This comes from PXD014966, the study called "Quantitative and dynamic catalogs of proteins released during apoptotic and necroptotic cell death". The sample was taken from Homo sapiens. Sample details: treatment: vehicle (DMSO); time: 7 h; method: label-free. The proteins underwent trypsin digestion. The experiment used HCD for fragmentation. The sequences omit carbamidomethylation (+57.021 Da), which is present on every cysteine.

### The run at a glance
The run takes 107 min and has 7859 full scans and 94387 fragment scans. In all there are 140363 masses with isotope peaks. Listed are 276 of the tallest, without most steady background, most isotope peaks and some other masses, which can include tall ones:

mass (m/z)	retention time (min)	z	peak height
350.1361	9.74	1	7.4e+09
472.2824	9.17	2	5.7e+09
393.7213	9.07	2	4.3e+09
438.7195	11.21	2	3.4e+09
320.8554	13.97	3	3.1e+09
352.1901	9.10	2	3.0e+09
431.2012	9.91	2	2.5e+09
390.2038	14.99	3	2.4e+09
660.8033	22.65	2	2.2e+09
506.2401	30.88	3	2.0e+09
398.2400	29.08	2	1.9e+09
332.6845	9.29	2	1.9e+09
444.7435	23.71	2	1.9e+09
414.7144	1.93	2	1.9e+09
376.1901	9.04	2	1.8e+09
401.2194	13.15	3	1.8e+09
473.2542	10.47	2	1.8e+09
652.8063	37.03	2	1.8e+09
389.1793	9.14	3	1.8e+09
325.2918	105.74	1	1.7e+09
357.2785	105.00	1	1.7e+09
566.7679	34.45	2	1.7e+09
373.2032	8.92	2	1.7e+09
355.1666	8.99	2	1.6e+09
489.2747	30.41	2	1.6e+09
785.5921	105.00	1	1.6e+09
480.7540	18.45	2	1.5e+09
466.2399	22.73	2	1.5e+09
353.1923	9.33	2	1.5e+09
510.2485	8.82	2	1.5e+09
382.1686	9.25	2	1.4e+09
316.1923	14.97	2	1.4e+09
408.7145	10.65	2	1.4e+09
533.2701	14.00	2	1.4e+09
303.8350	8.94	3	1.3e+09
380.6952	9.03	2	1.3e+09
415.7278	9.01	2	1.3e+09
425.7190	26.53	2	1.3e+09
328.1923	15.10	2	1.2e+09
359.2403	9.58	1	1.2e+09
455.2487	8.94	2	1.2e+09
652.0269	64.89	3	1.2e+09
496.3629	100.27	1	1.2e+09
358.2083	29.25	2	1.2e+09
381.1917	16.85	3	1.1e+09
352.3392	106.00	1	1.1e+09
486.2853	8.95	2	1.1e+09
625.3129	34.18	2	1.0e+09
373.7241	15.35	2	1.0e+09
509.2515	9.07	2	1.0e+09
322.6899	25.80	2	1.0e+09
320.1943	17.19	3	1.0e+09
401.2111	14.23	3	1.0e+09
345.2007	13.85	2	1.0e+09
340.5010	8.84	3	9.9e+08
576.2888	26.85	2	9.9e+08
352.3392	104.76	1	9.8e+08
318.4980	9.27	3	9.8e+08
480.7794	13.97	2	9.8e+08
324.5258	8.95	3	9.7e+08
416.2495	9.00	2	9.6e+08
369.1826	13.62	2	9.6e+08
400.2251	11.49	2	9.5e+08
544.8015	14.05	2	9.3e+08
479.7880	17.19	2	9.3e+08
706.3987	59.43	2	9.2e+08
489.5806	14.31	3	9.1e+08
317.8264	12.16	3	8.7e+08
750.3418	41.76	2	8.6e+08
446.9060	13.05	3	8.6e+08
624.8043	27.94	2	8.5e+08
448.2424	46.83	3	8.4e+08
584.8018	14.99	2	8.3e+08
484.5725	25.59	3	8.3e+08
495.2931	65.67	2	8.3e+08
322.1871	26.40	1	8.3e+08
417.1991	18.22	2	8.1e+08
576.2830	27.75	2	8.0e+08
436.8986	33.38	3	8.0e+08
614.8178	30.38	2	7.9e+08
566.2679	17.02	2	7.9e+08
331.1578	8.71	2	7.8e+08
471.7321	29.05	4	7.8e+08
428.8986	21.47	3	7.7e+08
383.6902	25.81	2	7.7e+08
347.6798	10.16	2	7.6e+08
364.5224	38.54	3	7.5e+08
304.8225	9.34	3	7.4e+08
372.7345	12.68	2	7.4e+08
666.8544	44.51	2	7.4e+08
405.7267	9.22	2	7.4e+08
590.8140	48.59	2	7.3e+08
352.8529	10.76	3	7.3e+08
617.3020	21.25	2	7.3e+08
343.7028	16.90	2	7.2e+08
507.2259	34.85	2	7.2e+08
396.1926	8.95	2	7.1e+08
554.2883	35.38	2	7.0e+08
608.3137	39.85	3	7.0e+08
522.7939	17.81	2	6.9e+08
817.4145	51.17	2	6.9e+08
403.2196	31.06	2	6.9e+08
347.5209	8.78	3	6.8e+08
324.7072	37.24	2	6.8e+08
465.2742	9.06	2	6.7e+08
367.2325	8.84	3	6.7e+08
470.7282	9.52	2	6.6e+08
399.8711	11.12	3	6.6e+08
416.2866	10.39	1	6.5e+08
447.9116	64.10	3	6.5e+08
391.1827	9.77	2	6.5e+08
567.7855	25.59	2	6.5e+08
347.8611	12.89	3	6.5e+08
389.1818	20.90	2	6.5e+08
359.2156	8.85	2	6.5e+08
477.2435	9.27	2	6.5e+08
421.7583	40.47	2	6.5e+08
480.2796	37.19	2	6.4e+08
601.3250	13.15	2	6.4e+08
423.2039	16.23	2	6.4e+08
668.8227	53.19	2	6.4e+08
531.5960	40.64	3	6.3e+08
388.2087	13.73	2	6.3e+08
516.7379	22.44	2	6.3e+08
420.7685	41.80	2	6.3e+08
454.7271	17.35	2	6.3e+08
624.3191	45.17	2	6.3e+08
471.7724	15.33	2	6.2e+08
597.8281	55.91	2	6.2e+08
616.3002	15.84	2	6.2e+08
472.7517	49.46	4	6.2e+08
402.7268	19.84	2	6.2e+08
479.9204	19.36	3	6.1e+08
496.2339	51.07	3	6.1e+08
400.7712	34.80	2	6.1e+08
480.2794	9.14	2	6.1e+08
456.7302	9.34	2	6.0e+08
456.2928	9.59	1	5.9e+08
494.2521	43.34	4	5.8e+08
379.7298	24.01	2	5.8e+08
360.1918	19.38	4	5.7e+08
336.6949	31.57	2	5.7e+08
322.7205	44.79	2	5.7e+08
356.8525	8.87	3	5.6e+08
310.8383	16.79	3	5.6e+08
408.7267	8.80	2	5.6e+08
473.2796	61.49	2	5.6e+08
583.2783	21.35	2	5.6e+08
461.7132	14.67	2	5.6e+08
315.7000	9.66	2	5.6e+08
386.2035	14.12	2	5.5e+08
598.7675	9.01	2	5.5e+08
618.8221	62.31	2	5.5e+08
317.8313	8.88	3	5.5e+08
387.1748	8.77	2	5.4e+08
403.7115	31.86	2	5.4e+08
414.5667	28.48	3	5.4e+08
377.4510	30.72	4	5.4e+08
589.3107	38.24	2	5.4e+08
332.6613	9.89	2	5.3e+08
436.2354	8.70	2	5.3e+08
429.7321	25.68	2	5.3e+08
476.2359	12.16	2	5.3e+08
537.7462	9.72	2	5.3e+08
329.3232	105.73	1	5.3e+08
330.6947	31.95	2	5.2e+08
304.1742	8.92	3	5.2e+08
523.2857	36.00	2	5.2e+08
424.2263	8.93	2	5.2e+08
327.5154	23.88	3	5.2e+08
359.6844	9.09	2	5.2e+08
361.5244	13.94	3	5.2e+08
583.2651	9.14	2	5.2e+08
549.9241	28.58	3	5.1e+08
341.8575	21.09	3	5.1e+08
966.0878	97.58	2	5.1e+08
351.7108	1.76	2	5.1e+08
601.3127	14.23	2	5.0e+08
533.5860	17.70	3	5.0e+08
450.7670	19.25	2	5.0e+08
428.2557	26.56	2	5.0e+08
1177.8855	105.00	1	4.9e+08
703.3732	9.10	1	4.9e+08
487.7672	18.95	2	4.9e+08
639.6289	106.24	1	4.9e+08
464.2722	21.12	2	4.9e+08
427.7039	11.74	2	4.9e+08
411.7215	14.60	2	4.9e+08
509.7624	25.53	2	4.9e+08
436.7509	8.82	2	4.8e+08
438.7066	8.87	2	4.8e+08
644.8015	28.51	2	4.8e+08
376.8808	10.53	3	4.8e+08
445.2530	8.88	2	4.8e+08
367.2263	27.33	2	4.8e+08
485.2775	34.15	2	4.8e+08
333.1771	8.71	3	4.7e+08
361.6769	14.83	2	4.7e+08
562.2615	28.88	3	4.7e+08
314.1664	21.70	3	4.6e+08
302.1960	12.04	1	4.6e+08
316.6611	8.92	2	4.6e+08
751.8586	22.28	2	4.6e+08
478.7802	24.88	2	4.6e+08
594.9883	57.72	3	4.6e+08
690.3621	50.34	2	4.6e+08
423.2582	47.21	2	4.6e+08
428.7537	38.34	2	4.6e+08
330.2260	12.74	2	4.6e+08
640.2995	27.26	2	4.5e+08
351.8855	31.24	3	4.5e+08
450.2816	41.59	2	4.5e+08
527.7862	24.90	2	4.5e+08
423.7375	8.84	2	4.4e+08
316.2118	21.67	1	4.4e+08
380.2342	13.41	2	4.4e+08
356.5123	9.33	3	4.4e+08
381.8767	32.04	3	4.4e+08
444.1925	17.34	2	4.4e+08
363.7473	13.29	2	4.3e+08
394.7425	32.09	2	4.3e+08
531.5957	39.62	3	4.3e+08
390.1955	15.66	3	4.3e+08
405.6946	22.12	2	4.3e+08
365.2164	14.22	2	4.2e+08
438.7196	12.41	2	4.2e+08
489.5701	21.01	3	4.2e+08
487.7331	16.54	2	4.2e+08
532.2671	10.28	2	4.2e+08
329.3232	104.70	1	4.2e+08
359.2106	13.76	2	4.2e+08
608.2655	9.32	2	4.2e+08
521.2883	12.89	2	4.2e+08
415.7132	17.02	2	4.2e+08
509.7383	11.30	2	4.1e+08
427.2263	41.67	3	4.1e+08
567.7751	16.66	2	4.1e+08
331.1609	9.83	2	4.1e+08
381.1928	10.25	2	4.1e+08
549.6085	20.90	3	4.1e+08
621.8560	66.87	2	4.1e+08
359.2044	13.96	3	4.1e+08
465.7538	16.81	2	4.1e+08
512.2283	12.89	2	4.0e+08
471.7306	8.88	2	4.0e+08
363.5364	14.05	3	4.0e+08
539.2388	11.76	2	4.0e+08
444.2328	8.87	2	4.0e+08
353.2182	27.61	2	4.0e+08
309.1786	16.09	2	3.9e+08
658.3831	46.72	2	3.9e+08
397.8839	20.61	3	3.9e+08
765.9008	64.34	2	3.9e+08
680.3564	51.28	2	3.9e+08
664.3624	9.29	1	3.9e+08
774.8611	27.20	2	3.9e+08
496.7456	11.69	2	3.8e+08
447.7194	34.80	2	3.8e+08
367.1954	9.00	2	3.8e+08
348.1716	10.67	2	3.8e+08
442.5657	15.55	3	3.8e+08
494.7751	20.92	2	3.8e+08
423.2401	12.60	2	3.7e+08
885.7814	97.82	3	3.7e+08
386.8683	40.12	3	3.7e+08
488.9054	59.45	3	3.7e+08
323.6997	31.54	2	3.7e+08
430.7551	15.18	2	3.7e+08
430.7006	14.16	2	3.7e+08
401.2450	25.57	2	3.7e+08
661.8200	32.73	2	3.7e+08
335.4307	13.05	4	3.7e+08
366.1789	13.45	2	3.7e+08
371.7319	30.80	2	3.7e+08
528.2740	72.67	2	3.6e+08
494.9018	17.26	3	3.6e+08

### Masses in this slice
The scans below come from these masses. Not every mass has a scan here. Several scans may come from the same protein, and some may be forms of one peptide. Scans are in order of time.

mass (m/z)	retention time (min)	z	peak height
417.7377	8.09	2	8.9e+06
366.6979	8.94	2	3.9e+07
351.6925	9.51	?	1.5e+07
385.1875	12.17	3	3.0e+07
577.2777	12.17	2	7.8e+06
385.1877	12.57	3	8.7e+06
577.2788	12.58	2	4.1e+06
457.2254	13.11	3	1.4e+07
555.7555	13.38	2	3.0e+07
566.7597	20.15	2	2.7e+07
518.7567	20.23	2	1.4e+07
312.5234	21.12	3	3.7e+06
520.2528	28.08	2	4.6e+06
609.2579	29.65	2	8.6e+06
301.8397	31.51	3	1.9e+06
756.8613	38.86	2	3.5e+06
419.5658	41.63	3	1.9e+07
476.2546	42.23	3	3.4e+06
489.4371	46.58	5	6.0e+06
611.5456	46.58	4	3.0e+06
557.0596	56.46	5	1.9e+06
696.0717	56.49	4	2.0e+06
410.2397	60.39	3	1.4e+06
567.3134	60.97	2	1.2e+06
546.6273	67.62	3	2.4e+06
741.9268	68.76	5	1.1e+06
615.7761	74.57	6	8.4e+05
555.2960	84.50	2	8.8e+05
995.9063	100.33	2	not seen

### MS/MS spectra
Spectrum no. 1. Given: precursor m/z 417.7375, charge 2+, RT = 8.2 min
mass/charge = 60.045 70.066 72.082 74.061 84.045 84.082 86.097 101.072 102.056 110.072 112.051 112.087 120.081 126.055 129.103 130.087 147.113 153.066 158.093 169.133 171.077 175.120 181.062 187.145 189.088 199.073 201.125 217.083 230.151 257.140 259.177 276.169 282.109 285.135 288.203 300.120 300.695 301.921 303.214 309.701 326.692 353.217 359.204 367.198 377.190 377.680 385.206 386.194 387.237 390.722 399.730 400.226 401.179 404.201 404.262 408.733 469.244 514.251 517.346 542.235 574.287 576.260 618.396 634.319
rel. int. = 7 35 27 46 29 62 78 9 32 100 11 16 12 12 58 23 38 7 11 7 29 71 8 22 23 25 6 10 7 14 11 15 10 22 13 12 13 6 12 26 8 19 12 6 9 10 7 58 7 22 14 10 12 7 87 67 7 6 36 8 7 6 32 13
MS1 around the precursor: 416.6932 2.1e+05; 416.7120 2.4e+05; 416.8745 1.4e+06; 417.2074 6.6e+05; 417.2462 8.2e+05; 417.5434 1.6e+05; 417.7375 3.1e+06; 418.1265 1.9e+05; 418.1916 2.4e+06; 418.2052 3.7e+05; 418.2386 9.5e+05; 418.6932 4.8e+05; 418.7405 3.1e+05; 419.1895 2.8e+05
Best candidate: ESTITRK
Confidence: 99%
Assignments:
60.05,Imm-S
74.06,Imm-T
84.05,Imm-E-H2O
84.08,Imm-K-NH3
86.10,Imm-L/I
102.06,a1
112.09,Imm-R-NH3
129.10,y1-H2O
130.09,y1-NH3
147.11,y1
189.09,a2
199.07,b2-H2O
217.08,b2
259.18,y4++
300.12,b3-H2O
300.70,y5-H2O++
303.21,y2
309.70,y5++
353.22,y6++
387.24,y3-NH3
404.26,y3
408.73,prec-H2O++
514.25,b5-H2O
517.35,y4
618.40,y5

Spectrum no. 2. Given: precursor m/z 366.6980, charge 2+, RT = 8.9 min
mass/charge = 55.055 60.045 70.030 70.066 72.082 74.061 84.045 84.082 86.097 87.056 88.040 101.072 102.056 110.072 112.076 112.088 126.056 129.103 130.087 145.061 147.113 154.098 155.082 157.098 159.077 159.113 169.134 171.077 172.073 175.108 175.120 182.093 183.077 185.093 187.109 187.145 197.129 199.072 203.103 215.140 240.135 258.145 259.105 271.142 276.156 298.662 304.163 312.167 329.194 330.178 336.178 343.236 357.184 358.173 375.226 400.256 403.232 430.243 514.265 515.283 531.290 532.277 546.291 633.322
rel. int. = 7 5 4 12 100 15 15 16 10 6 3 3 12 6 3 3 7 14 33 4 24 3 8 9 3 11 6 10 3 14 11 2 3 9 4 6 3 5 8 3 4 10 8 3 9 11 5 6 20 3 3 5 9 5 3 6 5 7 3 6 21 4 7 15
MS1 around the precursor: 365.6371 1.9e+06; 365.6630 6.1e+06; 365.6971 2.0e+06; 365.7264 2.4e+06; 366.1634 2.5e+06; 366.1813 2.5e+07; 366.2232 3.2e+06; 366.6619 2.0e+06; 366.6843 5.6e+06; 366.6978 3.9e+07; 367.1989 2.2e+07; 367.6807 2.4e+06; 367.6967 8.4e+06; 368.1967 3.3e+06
Best candidate: VSGNVEK
Confidence: 98%
Assignments:
60.05,Imm-S
72.08,Imm-V
84.05,Imm-E-H2O
84.08,Imm-K-NH3
87.06,Imm-N
102.06,Imm-E
129.10,y1-H2O
130.09,y1-NH3
147.11,y1
159.11,a2
187.11,b2
258.15,y2-H2O
259.11,int SGN
271.14,int GNV
276.16,y2
330.18,a4
358.17,b4
375.23,y3
546.29,y5
633.32,y6

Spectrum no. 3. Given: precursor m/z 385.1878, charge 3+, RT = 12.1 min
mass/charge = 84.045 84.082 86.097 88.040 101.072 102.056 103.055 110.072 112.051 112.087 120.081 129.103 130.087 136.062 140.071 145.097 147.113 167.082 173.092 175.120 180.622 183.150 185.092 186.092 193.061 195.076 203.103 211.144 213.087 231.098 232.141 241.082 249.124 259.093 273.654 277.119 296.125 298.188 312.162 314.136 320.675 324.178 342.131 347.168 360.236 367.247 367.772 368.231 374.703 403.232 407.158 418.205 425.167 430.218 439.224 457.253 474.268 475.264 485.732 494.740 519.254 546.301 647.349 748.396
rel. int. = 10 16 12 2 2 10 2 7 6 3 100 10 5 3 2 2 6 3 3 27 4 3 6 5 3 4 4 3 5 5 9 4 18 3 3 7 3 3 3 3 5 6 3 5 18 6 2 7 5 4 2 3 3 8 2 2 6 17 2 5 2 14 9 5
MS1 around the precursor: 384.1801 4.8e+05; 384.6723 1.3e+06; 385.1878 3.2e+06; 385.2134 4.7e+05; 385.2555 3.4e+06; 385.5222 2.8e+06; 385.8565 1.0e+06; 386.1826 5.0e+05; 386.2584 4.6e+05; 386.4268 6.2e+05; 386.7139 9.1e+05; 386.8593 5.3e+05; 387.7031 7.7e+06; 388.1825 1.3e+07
Best candidate: FEETTADGRK
Confidence: 99%
Assignments:
84.05,Imm-E-H2O
84.08,Imm-K-NH3
88.04,Imm-D
102.06,Imm-E
112.09,Imm-R-NH3
120.08,Imm-F
129.10,y1-H2O
130.09,y1-NH3
145.10,int TA-CO
147.11,y1
173.09,int TA
180.62,y3++
185.09,int TT-H2O
203.10,int TT
213.09,int ET-H2O
231.10,int ET
241.08,int EE-H2O
249.12,a2
259.09,int EE
273.65,y5++
277.12,b2
324.18,y6++
360.24,y3
374.70,y7++
430.22,y8-H2O++
439.22,y8++
457.25,y4-H2O
475.26,y4
494.74,y9-H2O++
546.30,y5
647.35,y6
748.40,y7

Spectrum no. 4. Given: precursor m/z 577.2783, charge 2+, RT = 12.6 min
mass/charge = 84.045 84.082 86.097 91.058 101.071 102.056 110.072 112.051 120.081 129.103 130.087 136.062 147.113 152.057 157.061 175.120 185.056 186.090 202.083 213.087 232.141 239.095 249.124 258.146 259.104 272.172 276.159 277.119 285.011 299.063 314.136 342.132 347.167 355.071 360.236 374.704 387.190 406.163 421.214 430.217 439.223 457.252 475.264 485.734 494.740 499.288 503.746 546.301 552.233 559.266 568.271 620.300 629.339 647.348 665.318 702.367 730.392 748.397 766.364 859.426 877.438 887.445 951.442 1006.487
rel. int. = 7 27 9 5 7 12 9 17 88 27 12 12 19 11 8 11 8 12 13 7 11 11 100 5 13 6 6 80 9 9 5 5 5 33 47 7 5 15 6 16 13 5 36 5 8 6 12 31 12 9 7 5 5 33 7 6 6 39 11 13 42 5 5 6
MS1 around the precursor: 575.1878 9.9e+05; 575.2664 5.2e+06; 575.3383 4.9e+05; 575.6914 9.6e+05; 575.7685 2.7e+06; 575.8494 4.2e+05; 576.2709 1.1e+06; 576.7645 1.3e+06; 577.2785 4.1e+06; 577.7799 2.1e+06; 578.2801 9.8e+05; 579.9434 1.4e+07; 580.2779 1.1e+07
The same neutral mass as scan 3, in a different charge state and at about the same time. The peaks in common include scan 3's y1, y3, y4, y5, y6, y7, y7++ and y8++.
Best candidate: FEETTADGRK
Confidence: 99%
Assignments:
84.05,Imm-E-H2O
84.08,Imm-K-NH3
102.06,Imm-E
120.08,Imm-F
129.10,y1-H2O
130.09,y1-NH3
147.11,y1
249.12,a2
277.12,b2
360.24,y3
374.70,y7++
406.16,b3
430.22,y8-H2O++
439.22,y8++
457.25,y4-H2O
475.26,y4
494.74,y9-H2O++
503.75,y9++
546.30,y5
568.27,prec-H2O++
629.34,y6-H2O
647.35,y6
730.39,y7-H2O
748.40,y7
859.43,y8-H2O
877.44,y8
1006.49,y9

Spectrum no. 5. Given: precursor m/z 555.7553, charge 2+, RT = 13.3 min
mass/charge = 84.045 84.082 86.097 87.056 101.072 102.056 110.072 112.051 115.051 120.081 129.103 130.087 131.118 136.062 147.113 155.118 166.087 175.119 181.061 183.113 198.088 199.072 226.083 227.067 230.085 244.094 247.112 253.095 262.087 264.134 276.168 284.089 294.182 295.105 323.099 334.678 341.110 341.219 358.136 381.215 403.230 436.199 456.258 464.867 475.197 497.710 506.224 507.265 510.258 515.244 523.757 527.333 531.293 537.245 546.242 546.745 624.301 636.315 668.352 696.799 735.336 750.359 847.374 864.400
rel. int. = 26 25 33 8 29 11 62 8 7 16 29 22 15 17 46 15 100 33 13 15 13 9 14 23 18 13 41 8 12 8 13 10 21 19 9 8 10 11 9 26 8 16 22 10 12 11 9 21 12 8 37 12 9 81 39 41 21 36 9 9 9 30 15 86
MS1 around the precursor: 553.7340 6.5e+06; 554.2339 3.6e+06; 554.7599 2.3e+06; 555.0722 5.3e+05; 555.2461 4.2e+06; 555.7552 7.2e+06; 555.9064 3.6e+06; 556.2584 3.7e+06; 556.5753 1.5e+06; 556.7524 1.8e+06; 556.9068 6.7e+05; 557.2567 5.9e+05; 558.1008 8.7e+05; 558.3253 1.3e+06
Best candidate: VM(+15.99)NNVTCTR
Confidence: 99%
Assignments:
87.06,Imm-N
175.12,y1
183.11,b2-CH4SO
247.11,b2
276.17,y2
436.20,y3
475.20,b4
497.71,y8-NH3++
506.22,y8++
523.76,prec-CH4SO++
537.25,y4
636.32,y5
750.36,y6
847.37,y7-NH3
864.40,y7

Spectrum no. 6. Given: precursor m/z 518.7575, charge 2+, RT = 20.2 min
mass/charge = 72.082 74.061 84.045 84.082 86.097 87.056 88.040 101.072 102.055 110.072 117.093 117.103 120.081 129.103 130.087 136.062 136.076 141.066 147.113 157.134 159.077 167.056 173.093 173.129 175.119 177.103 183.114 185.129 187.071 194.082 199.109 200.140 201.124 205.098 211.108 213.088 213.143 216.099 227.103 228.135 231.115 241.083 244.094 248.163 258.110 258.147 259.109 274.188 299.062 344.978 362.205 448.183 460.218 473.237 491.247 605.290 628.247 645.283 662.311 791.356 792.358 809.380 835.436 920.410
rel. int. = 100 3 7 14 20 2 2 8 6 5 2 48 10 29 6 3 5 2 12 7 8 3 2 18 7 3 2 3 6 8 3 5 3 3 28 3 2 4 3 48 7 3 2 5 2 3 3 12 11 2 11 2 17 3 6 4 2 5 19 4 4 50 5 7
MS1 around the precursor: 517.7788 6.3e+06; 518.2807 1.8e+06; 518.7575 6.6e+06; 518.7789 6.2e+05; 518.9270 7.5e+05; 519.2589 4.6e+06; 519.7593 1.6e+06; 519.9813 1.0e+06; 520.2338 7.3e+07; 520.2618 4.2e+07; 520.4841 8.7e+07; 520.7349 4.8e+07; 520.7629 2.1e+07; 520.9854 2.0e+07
Best candidate: VQFGNENTK
Confidence: 99%
Assignments:
72.08,Imm-V
74.06,Imm-T
84.05,Imm-E-H2O
84.08,Imm-K-NH3
87.06,Imm-N
101.07,Imm-Q
102.06,Imm-E
120.08,Imm-F
129.10,y1-H2O
130.09,y1-NH3
147.11,y1
177.10,int FG-CO
200.14,a2
205.10,int FG
211.11,b2-NH3
216.10,int NT
228.14,b2
244.09,int NE
248.16,y2
362.21,y3
448.18,int FGNE
460.22,y8-H2O++
473.24,y4-H2O
491.25,y4
605.29,y5
645.28,y6-NH3
662.31,y6
792.36,y7-NH3
809.38,y7
920.41,y8-NH3

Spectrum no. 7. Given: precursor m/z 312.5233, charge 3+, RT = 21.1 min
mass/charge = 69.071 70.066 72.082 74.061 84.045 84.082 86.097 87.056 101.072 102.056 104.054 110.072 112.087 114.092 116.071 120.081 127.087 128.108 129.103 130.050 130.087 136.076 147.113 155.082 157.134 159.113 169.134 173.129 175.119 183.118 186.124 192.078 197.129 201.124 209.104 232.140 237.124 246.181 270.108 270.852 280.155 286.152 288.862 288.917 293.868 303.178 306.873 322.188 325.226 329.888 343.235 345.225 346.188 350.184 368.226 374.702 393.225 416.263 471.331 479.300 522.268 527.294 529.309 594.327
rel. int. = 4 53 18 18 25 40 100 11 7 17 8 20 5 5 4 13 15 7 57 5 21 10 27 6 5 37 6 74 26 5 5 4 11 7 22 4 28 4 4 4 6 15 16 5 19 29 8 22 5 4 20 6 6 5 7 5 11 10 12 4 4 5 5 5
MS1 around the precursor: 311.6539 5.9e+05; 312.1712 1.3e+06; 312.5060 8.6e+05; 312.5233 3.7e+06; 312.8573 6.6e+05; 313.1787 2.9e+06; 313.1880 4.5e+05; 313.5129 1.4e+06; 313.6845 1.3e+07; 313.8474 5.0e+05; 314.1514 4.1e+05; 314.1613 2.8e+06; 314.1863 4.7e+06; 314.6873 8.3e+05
Best candidate: SITYKPVK
Confidence: 75%
Assignments:
70.07,Imm-P
72.08,Imm-V
74.06,y1++
84.08,Imm-K-NH3
86.10,Imm-L/I
129.10,y1-H2O
130.09,y1-NH3
136.08,Imm-Y
147.11,y1
173.13,a2
201.12,b2
246.18,y2
325.23,y3-H2O
343.24,y3
368.23,y6++
471.33,y4

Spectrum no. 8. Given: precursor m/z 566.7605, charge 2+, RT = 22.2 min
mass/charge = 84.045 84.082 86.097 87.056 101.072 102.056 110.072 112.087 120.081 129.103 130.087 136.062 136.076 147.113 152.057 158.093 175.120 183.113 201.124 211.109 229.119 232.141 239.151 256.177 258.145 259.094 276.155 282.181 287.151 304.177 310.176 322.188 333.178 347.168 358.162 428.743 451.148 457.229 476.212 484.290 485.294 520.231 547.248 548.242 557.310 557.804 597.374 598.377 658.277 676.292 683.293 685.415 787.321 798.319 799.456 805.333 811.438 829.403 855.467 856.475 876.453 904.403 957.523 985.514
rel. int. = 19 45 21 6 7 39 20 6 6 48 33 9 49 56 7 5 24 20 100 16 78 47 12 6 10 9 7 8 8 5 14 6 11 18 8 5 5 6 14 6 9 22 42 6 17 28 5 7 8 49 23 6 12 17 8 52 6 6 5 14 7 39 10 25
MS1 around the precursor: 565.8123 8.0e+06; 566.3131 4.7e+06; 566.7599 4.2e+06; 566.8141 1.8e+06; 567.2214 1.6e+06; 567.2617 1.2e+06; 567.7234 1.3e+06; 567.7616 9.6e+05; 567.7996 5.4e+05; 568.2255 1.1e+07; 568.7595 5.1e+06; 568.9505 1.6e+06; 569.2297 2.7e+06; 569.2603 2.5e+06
Best candidate: not identified

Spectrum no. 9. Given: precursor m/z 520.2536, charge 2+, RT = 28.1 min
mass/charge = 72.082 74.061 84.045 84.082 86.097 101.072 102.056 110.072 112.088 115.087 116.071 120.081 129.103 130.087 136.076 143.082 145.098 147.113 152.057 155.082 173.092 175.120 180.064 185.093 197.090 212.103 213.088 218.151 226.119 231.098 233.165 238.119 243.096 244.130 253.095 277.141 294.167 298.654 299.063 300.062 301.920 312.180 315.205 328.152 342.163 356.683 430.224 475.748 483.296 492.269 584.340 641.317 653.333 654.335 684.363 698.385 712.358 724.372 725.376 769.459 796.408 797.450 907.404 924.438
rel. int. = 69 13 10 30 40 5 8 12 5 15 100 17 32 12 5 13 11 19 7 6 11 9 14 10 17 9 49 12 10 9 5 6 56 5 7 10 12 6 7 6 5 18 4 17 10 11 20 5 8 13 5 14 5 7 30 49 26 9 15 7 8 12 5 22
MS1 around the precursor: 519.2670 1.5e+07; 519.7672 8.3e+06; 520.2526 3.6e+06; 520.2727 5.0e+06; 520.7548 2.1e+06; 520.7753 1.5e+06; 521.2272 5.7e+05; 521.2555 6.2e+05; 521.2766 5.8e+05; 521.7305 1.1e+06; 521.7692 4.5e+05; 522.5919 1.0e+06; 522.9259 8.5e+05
Best candidate: RICPNAPDP
Confidence: 99%
Assignments:
86.10,Imm-L/I
112.09,Imm-R-NH3
116.07,y1
213.09,y2-H2O
231.10,y2
328.15,y3
356.68,b6++
430.22,b3
641.32,b5
684.36,a6
712.36,b6
907.40,b8-NH3
924.44,b8

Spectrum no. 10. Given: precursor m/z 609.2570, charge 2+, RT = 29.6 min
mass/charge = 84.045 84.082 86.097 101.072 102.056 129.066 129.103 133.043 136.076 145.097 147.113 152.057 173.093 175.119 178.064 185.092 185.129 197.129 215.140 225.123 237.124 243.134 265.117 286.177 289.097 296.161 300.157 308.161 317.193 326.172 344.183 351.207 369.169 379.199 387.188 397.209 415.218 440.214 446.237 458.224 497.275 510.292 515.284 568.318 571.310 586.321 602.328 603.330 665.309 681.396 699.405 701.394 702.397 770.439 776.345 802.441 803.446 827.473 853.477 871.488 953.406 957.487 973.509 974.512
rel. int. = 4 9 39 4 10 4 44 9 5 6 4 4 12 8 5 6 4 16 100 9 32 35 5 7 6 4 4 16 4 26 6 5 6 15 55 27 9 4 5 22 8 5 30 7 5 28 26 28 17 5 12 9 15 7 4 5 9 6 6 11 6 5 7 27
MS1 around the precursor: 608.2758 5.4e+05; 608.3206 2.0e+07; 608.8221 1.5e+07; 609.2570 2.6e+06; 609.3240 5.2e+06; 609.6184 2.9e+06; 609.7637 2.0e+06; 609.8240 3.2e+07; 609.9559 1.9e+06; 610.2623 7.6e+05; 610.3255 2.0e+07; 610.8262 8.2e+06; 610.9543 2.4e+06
Best candidate: TYCQPCFNK
Confidence: 90%
Assignments:
84.05,Imm-Q-NH3
84.08,Imm-K-NH3
101.07,Imm-Q
129.10,y1-H2O
133.04,Imm-C(cam)
136.08,Imm-Y
147.11,y1
237.12,a2
265.12,b2
665.31,y5
776.35,y6-NH3
953.41,y7
Probable second peptide in the scan: LEGNTVGVEAAR/2 at m/z 608.32, with y1 175.12, b2 243.13, b3 300.16, y3 317.19, y4 446.24, y6 602.33, y7 701.39, y8 802.44, y10 973.51

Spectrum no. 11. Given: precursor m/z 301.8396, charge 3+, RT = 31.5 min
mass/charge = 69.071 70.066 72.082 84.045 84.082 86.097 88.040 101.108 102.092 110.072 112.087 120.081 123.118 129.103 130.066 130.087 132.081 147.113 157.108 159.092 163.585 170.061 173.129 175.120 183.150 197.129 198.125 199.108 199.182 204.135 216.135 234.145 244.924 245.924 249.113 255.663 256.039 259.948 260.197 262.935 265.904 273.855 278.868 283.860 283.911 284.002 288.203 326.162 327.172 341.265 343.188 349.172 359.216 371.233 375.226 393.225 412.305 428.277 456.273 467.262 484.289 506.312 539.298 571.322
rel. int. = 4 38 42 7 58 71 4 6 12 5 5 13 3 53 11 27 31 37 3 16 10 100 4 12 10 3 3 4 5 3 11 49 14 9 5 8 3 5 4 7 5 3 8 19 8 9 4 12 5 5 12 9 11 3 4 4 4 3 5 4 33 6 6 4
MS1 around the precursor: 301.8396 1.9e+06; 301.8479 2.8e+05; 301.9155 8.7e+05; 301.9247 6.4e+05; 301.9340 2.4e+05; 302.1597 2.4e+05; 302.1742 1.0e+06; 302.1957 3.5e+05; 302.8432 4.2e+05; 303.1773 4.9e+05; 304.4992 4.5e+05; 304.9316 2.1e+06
Best candidate: WRLVDSK
Confidence: 99%
Assignments:
72.08,Imm-V
84.08,Imm-K-NH3
86.10,Imm-L/I
88.04,Imm-D
101.11,Imm-K
112.09,Imm-R-NH3
129.10,y1-H2O
130.09,y1-NH3
147.11,y1
159.09,Imm-W
163.59,b2-NH3++
216.14,y2-H2O
234.15,y2
326.16,b2-NH3
327.17,b5-NH3++
343.19,b2
349.17,y3
359.22,y6++
428.28,a3
456.27,b3
484.29,int RLVD

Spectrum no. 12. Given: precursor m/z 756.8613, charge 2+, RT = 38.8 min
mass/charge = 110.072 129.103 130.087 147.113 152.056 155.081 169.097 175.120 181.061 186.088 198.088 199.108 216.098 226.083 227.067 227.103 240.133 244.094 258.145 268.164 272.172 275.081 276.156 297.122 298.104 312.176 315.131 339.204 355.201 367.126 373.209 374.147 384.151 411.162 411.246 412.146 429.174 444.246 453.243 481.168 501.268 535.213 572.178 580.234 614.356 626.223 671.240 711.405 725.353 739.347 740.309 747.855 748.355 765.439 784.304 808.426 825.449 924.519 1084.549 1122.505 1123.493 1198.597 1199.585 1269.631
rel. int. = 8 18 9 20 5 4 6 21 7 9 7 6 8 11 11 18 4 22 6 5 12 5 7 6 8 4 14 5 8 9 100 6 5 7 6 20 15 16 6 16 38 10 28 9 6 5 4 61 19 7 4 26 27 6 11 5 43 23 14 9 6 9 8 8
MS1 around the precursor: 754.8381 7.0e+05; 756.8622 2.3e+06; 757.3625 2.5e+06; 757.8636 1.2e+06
Best candidate: QDANCVNPLGAPEK
Confidence: 99%
Assignments:
129.10,y1-H2O
130.09,y1-NH3
147.11,y1
169.10,int AP
186.09,int AN
199.11,int PE-CO
216.10,a2
226.08,b2-H2O
227.07,b2-NH3
227.10,int PE
244.09,b2
258.15,y2-H2O
268.16,int PLG
275.08,int NC
276.16,y2
297.12,b3-H2O
298.10,b3-NH3
315.13,b3
339.20,int PLGA
355.20,y3-H2O
373.21,y3
374.15,int NCV
411.16,b4-H2O
412.15,b4-NH3
429.17,b4
444.25,y4
501.27,y5
572.18,b5-NH3
614.36,y6
711.41,y7
747.86,prec-H2O++
748.36,prec-NH3++
784.30,b7-H2O
808.43,y8-NH3
825.45,y8
924.52,y9
1084.55,y10
1122.51,b11-H2O
1123.49,b11-NH3
1198.60,y11
1269.63,y12

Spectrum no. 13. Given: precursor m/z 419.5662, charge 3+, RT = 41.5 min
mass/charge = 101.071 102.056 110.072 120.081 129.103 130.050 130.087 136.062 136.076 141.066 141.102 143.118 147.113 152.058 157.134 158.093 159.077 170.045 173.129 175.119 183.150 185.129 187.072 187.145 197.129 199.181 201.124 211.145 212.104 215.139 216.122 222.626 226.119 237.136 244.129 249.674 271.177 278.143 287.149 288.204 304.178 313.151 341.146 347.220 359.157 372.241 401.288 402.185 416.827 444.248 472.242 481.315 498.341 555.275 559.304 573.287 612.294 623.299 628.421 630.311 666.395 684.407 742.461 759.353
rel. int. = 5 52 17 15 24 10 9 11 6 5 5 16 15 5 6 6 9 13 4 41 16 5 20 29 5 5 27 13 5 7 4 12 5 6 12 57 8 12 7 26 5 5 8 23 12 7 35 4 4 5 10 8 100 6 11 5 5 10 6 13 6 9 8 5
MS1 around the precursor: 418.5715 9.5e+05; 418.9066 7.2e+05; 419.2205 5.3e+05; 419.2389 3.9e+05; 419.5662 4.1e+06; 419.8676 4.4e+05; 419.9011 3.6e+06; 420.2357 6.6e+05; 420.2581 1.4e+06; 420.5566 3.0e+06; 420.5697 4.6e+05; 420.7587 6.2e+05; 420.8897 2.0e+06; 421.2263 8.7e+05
Best candidate: no confident match

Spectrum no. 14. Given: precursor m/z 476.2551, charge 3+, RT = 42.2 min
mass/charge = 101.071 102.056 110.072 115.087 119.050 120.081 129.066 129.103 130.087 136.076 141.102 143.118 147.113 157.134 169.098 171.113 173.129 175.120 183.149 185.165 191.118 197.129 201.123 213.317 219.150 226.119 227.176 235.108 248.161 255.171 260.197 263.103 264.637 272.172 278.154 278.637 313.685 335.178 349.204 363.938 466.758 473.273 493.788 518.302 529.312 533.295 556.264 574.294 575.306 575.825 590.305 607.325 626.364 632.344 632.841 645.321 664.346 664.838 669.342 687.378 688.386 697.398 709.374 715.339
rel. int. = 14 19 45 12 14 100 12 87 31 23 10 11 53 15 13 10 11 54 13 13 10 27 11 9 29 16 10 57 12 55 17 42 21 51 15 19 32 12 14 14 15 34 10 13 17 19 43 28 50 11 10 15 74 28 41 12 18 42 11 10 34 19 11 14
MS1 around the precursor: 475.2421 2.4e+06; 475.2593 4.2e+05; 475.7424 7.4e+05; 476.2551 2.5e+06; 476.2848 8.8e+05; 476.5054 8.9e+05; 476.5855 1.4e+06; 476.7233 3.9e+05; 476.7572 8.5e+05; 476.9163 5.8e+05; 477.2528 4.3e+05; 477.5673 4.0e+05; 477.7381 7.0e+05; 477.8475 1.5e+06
Best candidate: DRFHLLGDPQTK
Confidence: 99%
Assignments:
101.07,Imm-Q
110.07,Imm-H
120.08,Imm-F
129.10,y1-H2O
130.09,y1-NH3
147.11,y1
248.16,y2
278.64,b4++
335.18,b5++
473.27,y4
556.26,b4
590.31,b10++
645.32,y6
669.34,b5

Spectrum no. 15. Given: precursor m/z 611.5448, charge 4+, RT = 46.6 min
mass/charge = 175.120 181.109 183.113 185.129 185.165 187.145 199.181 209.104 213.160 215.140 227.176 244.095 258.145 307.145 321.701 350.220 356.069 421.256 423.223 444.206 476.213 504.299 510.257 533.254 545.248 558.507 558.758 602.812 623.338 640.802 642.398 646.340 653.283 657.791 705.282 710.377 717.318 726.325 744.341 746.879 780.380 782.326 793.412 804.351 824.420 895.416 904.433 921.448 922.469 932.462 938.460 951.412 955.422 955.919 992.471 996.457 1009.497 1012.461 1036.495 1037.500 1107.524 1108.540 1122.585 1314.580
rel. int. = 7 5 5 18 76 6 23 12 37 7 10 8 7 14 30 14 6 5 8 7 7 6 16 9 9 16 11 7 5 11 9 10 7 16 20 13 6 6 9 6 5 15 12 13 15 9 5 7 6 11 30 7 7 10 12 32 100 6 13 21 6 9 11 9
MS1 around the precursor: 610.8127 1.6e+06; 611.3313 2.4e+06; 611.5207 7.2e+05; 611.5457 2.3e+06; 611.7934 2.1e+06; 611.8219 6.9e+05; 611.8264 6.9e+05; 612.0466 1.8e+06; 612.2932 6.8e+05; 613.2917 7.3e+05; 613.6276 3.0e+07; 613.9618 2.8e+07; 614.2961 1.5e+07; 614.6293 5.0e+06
Best candidate: VIHALGQSWHPEHFVCTHCK
Confidence: 99%
Assignments:
185.17,a2
213.16,b2
307.15,y2
350.22,b3
421.26,b4
444.21,y3
476.21,y7++
545.25,y4
558.51,y18++++
558.76,y18++++ M+1
657.79,y10++
705.28,y5
717.32,y11-H2O++
726.33,y11++
744.34,y18+++
746.88,b13++
804.35,y6
951.41,y7
955.42,y15++
955.92,y15++ M+1
1314.58,y10
Probable second peptide in the scan: VLANNSLSFEK/2 at m/z 611.33, with y3 423.22, y4 510.26, y5 623.34, y6 710.38, y7 824.42, y8 938.46, y9 1009.50, y10 1122.59

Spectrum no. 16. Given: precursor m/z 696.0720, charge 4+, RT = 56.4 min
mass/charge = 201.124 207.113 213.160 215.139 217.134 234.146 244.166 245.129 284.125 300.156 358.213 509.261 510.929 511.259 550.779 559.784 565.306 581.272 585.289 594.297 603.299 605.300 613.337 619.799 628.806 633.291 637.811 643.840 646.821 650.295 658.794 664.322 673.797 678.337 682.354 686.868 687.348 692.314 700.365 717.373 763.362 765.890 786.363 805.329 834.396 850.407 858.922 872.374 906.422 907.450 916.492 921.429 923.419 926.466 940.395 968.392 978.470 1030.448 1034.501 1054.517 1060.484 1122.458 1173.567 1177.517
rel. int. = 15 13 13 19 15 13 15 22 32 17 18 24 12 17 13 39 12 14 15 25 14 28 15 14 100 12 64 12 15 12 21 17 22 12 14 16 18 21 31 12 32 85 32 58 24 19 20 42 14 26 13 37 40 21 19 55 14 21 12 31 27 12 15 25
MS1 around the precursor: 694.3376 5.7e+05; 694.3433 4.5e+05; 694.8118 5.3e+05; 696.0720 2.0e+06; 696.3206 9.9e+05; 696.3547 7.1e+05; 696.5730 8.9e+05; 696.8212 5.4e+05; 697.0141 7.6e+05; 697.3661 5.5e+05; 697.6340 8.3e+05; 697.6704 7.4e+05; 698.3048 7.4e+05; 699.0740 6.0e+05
Best candidate: AYFHNGDYPGEPFILHHSTSYNSK
Confidence: 99%
Assignments:
207.11,a2
234.15,y2
284.13,int PGE
358.21,int PFI
510.93,y13+++
511.26,y13+++ M+1
605.30,y16+++
765.89,y13++
786.36,y7
805.33,b7
850.41,y15-NH3++
858.92,y15++
907.45,y16++
921.43,b16-NH3++
923.42,y8
940.40,a8
968.39,b8
1060.48,y9
1122.46,b10
1173.57,y10
Probable second peptide in the scan: DRVEISPEQLSAASTEAER/3 at m/z 696.68, with b6 700.37, y7 763.36, y8 834.40, b9 1054.52

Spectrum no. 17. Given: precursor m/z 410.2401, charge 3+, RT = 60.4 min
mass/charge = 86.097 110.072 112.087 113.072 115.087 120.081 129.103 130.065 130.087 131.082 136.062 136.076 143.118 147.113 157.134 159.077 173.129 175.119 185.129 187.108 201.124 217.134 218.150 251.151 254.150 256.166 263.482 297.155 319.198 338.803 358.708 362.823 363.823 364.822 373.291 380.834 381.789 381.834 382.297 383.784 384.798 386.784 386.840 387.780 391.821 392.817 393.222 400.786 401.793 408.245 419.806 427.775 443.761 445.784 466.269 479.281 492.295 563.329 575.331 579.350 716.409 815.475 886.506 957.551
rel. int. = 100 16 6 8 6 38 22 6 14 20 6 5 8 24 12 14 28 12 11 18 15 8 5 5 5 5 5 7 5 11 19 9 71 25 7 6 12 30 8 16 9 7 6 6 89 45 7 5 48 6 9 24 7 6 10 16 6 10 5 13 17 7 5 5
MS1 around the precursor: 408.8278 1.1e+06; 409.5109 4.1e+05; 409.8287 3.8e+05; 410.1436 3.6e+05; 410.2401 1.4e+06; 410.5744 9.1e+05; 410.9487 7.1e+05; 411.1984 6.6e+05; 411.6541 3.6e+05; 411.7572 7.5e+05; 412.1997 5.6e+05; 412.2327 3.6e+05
Best candidate: ASLAAVHLFTAK
Confidence: 99%
Assignments:
86.10,Imm-L/I
110.07,Imm-H
120.08,Imm-F
129.10,y1-H2O
130.09,y1-NH3
131.08,a2
147.11,y1
159.08,b2
201.12,y2-NH3
218.15,y2
254.15,b3-H2O
256.17,int LAA
319.20,y3
358.71,y6++
408.25,y7++
443.76,y8++
466.27,y4
479.28,y9++
579.35,y5
716.41,y6
815.48,y7
957.55,y9

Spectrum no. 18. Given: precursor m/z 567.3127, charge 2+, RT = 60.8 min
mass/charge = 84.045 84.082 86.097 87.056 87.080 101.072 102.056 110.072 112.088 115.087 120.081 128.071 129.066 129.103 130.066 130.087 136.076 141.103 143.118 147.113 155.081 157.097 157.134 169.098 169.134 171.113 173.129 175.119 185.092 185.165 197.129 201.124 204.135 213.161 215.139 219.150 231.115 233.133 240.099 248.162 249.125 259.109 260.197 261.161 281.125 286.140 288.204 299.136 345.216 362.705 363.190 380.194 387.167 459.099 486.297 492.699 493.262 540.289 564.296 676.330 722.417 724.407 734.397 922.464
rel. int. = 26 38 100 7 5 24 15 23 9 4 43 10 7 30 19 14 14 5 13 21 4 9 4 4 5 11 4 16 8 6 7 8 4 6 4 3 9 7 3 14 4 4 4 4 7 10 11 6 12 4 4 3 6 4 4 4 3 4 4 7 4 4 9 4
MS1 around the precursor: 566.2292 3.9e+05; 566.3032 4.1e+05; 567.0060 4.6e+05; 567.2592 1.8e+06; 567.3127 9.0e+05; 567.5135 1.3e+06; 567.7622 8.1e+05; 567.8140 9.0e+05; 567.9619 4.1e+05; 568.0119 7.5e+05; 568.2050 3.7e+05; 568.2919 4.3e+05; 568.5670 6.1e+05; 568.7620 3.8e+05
Best candidate: PSNIFLVDTK
Confidence: 75%
Assignments:
84.08,Imm-K-NH3
86.10,Imm-L/I
87.06,Imm-N
120.08,Imm-F
129.10,y1-H2O
130.09,y1-NH3
147.11,y1
157.10,a2
185.09,b2
248.16,y2
281.13,b3-H2O
299.14,b3
363.19,y3
722.42,y6

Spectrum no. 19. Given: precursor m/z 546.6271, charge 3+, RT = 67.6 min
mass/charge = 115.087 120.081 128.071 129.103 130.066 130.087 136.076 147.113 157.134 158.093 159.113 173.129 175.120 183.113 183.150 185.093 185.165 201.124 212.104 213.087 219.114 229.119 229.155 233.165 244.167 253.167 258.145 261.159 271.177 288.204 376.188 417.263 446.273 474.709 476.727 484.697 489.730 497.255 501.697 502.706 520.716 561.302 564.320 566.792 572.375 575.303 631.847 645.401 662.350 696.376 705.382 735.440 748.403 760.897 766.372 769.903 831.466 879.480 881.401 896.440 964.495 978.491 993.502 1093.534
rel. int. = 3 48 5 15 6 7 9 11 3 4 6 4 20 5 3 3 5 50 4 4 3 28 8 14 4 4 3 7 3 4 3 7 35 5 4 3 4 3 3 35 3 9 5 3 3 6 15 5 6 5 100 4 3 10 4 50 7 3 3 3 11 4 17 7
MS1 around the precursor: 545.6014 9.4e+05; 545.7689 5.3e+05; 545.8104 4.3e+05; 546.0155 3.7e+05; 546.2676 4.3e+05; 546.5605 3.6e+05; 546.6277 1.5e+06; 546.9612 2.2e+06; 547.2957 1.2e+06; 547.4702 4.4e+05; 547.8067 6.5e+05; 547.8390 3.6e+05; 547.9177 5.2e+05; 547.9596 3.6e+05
Best candidate: VEFLRPSFTDGTIR
Confidence: 99%
Assignments:
120.08,Imm-F
158.09,y1-NH3
175.12,y1
185.09,int PS
201.12,a2
229.12,b2
233.17,int FL-CO
261.16,int FL
271.18,y2-NH3
288.20,y2
376.19,b3
417.26,int FLR
446.27,y4
497.26,y9++
561.30,y5
566.79,y10-NH3++
575.30,y10++
631.85,y11++
662.35,y6
696.38,y12-H2O++
705.38,y12++
760.90,y13-H2O++
769.90,y13++
993.50,y9

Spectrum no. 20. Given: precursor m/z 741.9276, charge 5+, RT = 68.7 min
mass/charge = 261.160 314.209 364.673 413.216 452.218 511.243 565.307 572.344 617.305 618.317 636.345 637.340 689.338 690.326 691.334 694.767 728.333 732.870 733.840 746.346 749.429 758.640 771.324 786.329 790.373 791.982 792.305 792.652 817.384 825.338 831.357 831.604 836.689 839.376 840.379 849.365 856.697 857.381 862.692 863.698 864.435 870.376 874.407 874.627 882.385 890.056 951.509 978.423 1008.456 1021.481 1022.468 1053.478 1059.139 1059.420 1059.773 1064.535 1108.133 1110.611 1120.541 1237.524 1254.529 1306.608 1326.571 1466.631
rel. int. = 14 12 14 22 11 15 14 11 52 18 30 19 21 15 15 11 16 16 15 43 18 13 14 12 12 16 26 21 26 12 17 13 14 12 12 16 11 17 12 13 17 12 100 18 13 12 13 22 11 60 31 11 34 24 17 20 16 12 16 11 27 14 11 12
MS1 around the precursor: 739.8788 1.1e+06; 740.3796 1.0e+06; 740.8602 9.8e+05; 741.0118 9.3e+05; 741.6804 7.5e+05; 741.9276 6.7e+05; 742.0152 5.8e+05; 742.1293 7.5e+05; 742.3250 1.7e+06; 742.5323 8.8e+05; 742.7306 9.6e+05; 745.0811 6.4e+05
Best candidate: VLTAM(+15.99)NQTWHPEHFFCSHCGEVFGAEGFHEK
Confidence: 90%
Assignments:
314.21,b3
364.67,y6-H2O++
413.22,y3
511.24,y9++
617.31,y5
728.33,y6-H2O
746.35,y6
817.38,y7
836.69,y21+++
857.38,y8-NH3
862.69,b21+++
874.41,y8
882.39,y22+++
1008.46,b16++
1021.48,y9
1120.54,y10
1254.53,y21++
1306.61,y12
1466.63,y13

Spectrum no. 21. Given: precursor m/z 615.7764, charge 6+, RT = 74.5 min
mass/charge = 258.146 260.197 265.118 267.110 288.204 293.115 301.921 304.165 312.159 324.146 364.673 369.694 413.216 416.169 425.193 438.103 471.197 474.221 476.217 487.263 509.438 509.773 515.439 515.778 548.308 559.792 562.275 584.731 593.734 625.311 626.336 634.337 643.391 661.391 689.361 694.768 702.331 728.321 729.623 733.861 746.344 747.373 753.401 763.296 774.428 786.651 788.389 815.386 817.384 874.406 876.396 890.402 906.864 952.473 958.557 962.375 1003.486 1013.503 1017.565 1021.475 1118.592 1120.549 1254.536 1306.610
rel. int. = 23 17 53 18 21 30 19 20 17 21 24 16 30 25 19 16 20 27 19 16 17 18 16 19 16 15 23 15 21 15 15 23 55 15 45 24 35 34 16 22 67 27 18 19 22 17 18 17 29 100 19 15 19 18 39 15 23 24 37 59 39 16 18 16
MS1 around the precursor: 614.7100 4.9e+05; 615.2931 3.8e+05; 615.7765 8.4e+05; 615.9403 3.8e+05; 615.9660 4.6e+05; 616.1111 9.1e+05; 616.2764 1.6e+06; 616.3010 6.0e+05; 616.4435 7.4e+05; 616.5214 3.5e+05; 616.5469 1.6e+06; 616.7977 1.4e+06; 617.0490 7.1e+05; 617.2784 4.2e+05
Compared with scan 20, the neutral mass is about 15.99 Da lighter. Recurring here: that scan's y3, y6, y7, y8, y9, y10, y12 and y21++.
Best candidate: VLTAMNQTWHPEHFFCSHCGEVFGAEGFHEK
Confidence: 90%
Assignments:
258.15,y2-H2O
304.17,int VFG
364.67,y6-H2O++
413.22,y3
425.19,int TWH
471.20,int EGFH
746.34,y6
817.38,y7
874.41,y8
890.40,b22+++
1021.48,y9
1120.55,y10
1254.54,y21++
1306.61,y12

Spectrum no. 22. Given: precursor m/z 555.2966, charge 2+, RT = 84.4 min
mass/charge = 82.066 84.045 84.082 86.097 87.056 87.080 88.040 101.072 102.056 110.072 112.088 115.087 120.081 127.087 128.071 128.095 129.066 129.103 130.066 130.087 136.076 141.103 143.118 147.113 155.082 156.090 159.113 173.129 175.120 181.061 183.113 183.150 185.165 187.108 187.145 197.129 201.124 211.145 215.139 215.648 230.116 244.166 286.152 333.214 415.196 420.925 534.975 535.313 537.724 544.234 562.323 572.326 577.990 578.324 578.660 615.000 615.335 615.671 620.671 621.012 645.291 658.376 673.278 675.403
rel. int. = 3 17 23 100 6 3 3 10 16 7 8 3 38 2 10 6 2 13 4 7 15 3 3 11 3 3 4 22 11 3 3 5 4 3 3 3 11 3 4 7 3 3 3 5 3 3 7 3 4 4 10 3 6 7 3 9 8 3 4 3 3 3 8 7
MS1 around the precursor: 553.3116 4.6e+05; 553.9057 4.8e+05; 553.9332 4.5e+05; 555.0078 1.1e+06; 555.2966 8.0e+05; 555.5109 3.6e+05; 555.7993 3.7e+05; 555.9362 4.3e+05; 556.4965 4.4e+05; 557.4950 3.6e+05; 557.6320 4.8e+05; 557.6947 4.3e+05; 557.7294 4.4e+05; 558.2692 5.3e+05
Best candidate: not identified

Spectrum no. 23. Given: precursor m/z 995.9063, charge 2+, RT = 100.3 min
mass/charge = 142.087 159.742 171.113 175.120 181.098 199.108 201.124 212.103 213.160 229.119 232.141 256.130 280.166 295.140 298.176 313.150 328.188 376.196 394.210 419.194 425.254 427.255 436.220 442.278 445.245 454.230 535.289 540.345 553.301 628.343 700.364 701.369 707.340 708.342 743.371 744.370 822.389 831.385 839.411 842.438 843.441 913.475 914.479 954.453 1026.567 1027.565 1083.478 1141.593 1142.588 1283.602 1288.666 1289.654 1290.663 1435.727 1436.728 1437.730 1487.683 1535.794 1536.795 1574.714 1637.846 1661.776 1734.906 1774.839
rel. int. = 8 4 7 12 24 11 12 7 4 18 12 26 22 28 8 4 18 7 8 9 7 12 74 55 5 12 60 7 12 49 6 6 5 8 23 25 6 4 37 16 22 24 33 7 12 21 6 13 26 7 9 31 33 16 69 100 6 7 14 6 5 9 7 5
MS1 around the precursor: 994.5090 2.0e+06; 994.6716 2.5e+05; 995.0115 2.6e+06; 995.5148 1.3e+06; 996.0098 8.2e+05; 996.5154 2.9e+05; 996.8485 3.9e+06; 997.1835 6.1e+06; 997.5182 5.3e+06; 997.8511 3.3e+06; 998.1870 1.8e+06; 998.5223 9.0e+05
Best candidate: unassigned
A peptide near this m/z would explain some peaks: DLVVLLFETALLSSGFSLEDPQTHSNR/3 at m/z 996.85, with y1 175.12, b2 229.12, b3 328.19, y3 376.20, b4 427.26, y7 839.41, y9 1083.48, y11 1283.60, y13 1487.68, y14 1574.71, y16 1774.84

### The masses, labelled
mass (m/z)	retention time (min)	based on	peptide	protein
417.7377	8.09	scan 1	ESTITRK	FABP5 (or a close relative)
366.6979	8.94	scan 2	VSGNVEK	CSE1L
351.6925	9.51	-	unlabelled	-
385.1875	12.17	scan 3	FEETTADGRK	FABP5
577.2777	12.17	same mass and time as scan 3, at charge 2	FEETTADGRK	FABP5
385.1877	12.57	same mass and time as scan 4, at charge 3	FEETTADGRK	FABP5
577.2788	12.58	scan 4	FEETTADGRK	FABP5
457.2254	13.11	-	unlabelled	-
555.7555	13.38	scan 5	VM(+15.99)NNVTCTR	FABP5
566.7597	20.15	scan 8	unlabelled	-
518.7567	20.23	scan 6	VQFGNENTK	RBM26
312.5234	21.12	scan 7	SITYKPVK (uncertain)	RPS15, if the peptide is right
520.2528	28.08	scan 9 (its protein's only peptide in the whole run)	RICPNAPDP	BCL7C (rests on one peptide)
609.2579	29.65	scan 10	TYCQPCFNK	LPXN
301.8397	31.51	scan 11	WRLVDSK	FABP5
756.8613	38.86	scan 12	QDANCVNPLGAPEK	PTPRC
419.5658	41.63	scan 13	unlabelled	-
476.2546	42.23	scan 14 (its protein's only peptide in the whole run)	DRFHLLGDPQTK	SIGLEC7 (rests on one peptide)
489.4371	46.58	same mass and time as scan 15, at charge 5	VIHALGQSWHPEHFVCTHCK	LPXN
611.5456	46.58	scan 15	VIHALGQSWHPEHFVCTHCK	LPXN
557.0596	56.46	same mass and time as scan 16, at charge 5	AYFHNGDYPGEPFILHHSTSYNSK	PTPRC
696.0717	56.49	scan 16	AYFHNGDYPGEPFILHHSTSYNSK	PTPRC
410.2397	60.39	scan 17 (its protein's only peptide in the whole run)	ASLAAVHLFTAK	VPS51 (rests on one peptide)
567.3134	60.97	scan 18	PSNIFLVDTK (uncertain)	EIF2AK2, if the peptide is right
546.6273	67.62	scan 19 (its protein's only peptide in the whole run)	VEFLRPSFTDGTIR	NECTIN1 (rests on one peptide)
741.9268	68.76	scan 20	VLTAM(+15.99)NQTWHPEHFFCSHCGEVFGAEGFHEK	LPXN
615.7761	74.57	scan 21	VLTAMNQTWHPEHFFCSHCGEVFGAEGFHEK	LPXN
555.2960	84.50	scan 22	unlabelled	-
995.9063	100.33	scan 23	unlabelled	-

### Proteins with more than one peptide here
- Scans 1, 3, 4, 5 and 11: 4 peptides of Fatty acid-binding protein 5 (FABP5, Q01469). These scans cover residues 11-17, 73-82, 104-110 and 121-129 of its 135 residues. 1 of the peptides could also come from a close relative.
- Scans 10, 15, 20 and 21: 3 peptides of Leupaxin (LPXN, O60711). These scans cover residues 163-182, 222-252 and 374-382 of its 386 residues.
- Scans 12 and 16: 2 peptides of Receptor-type tyrosine-protein phosphatase C (PTPRC, P08575). These scans cover residues 554-577 and 1257-1270 of its 1306 residues.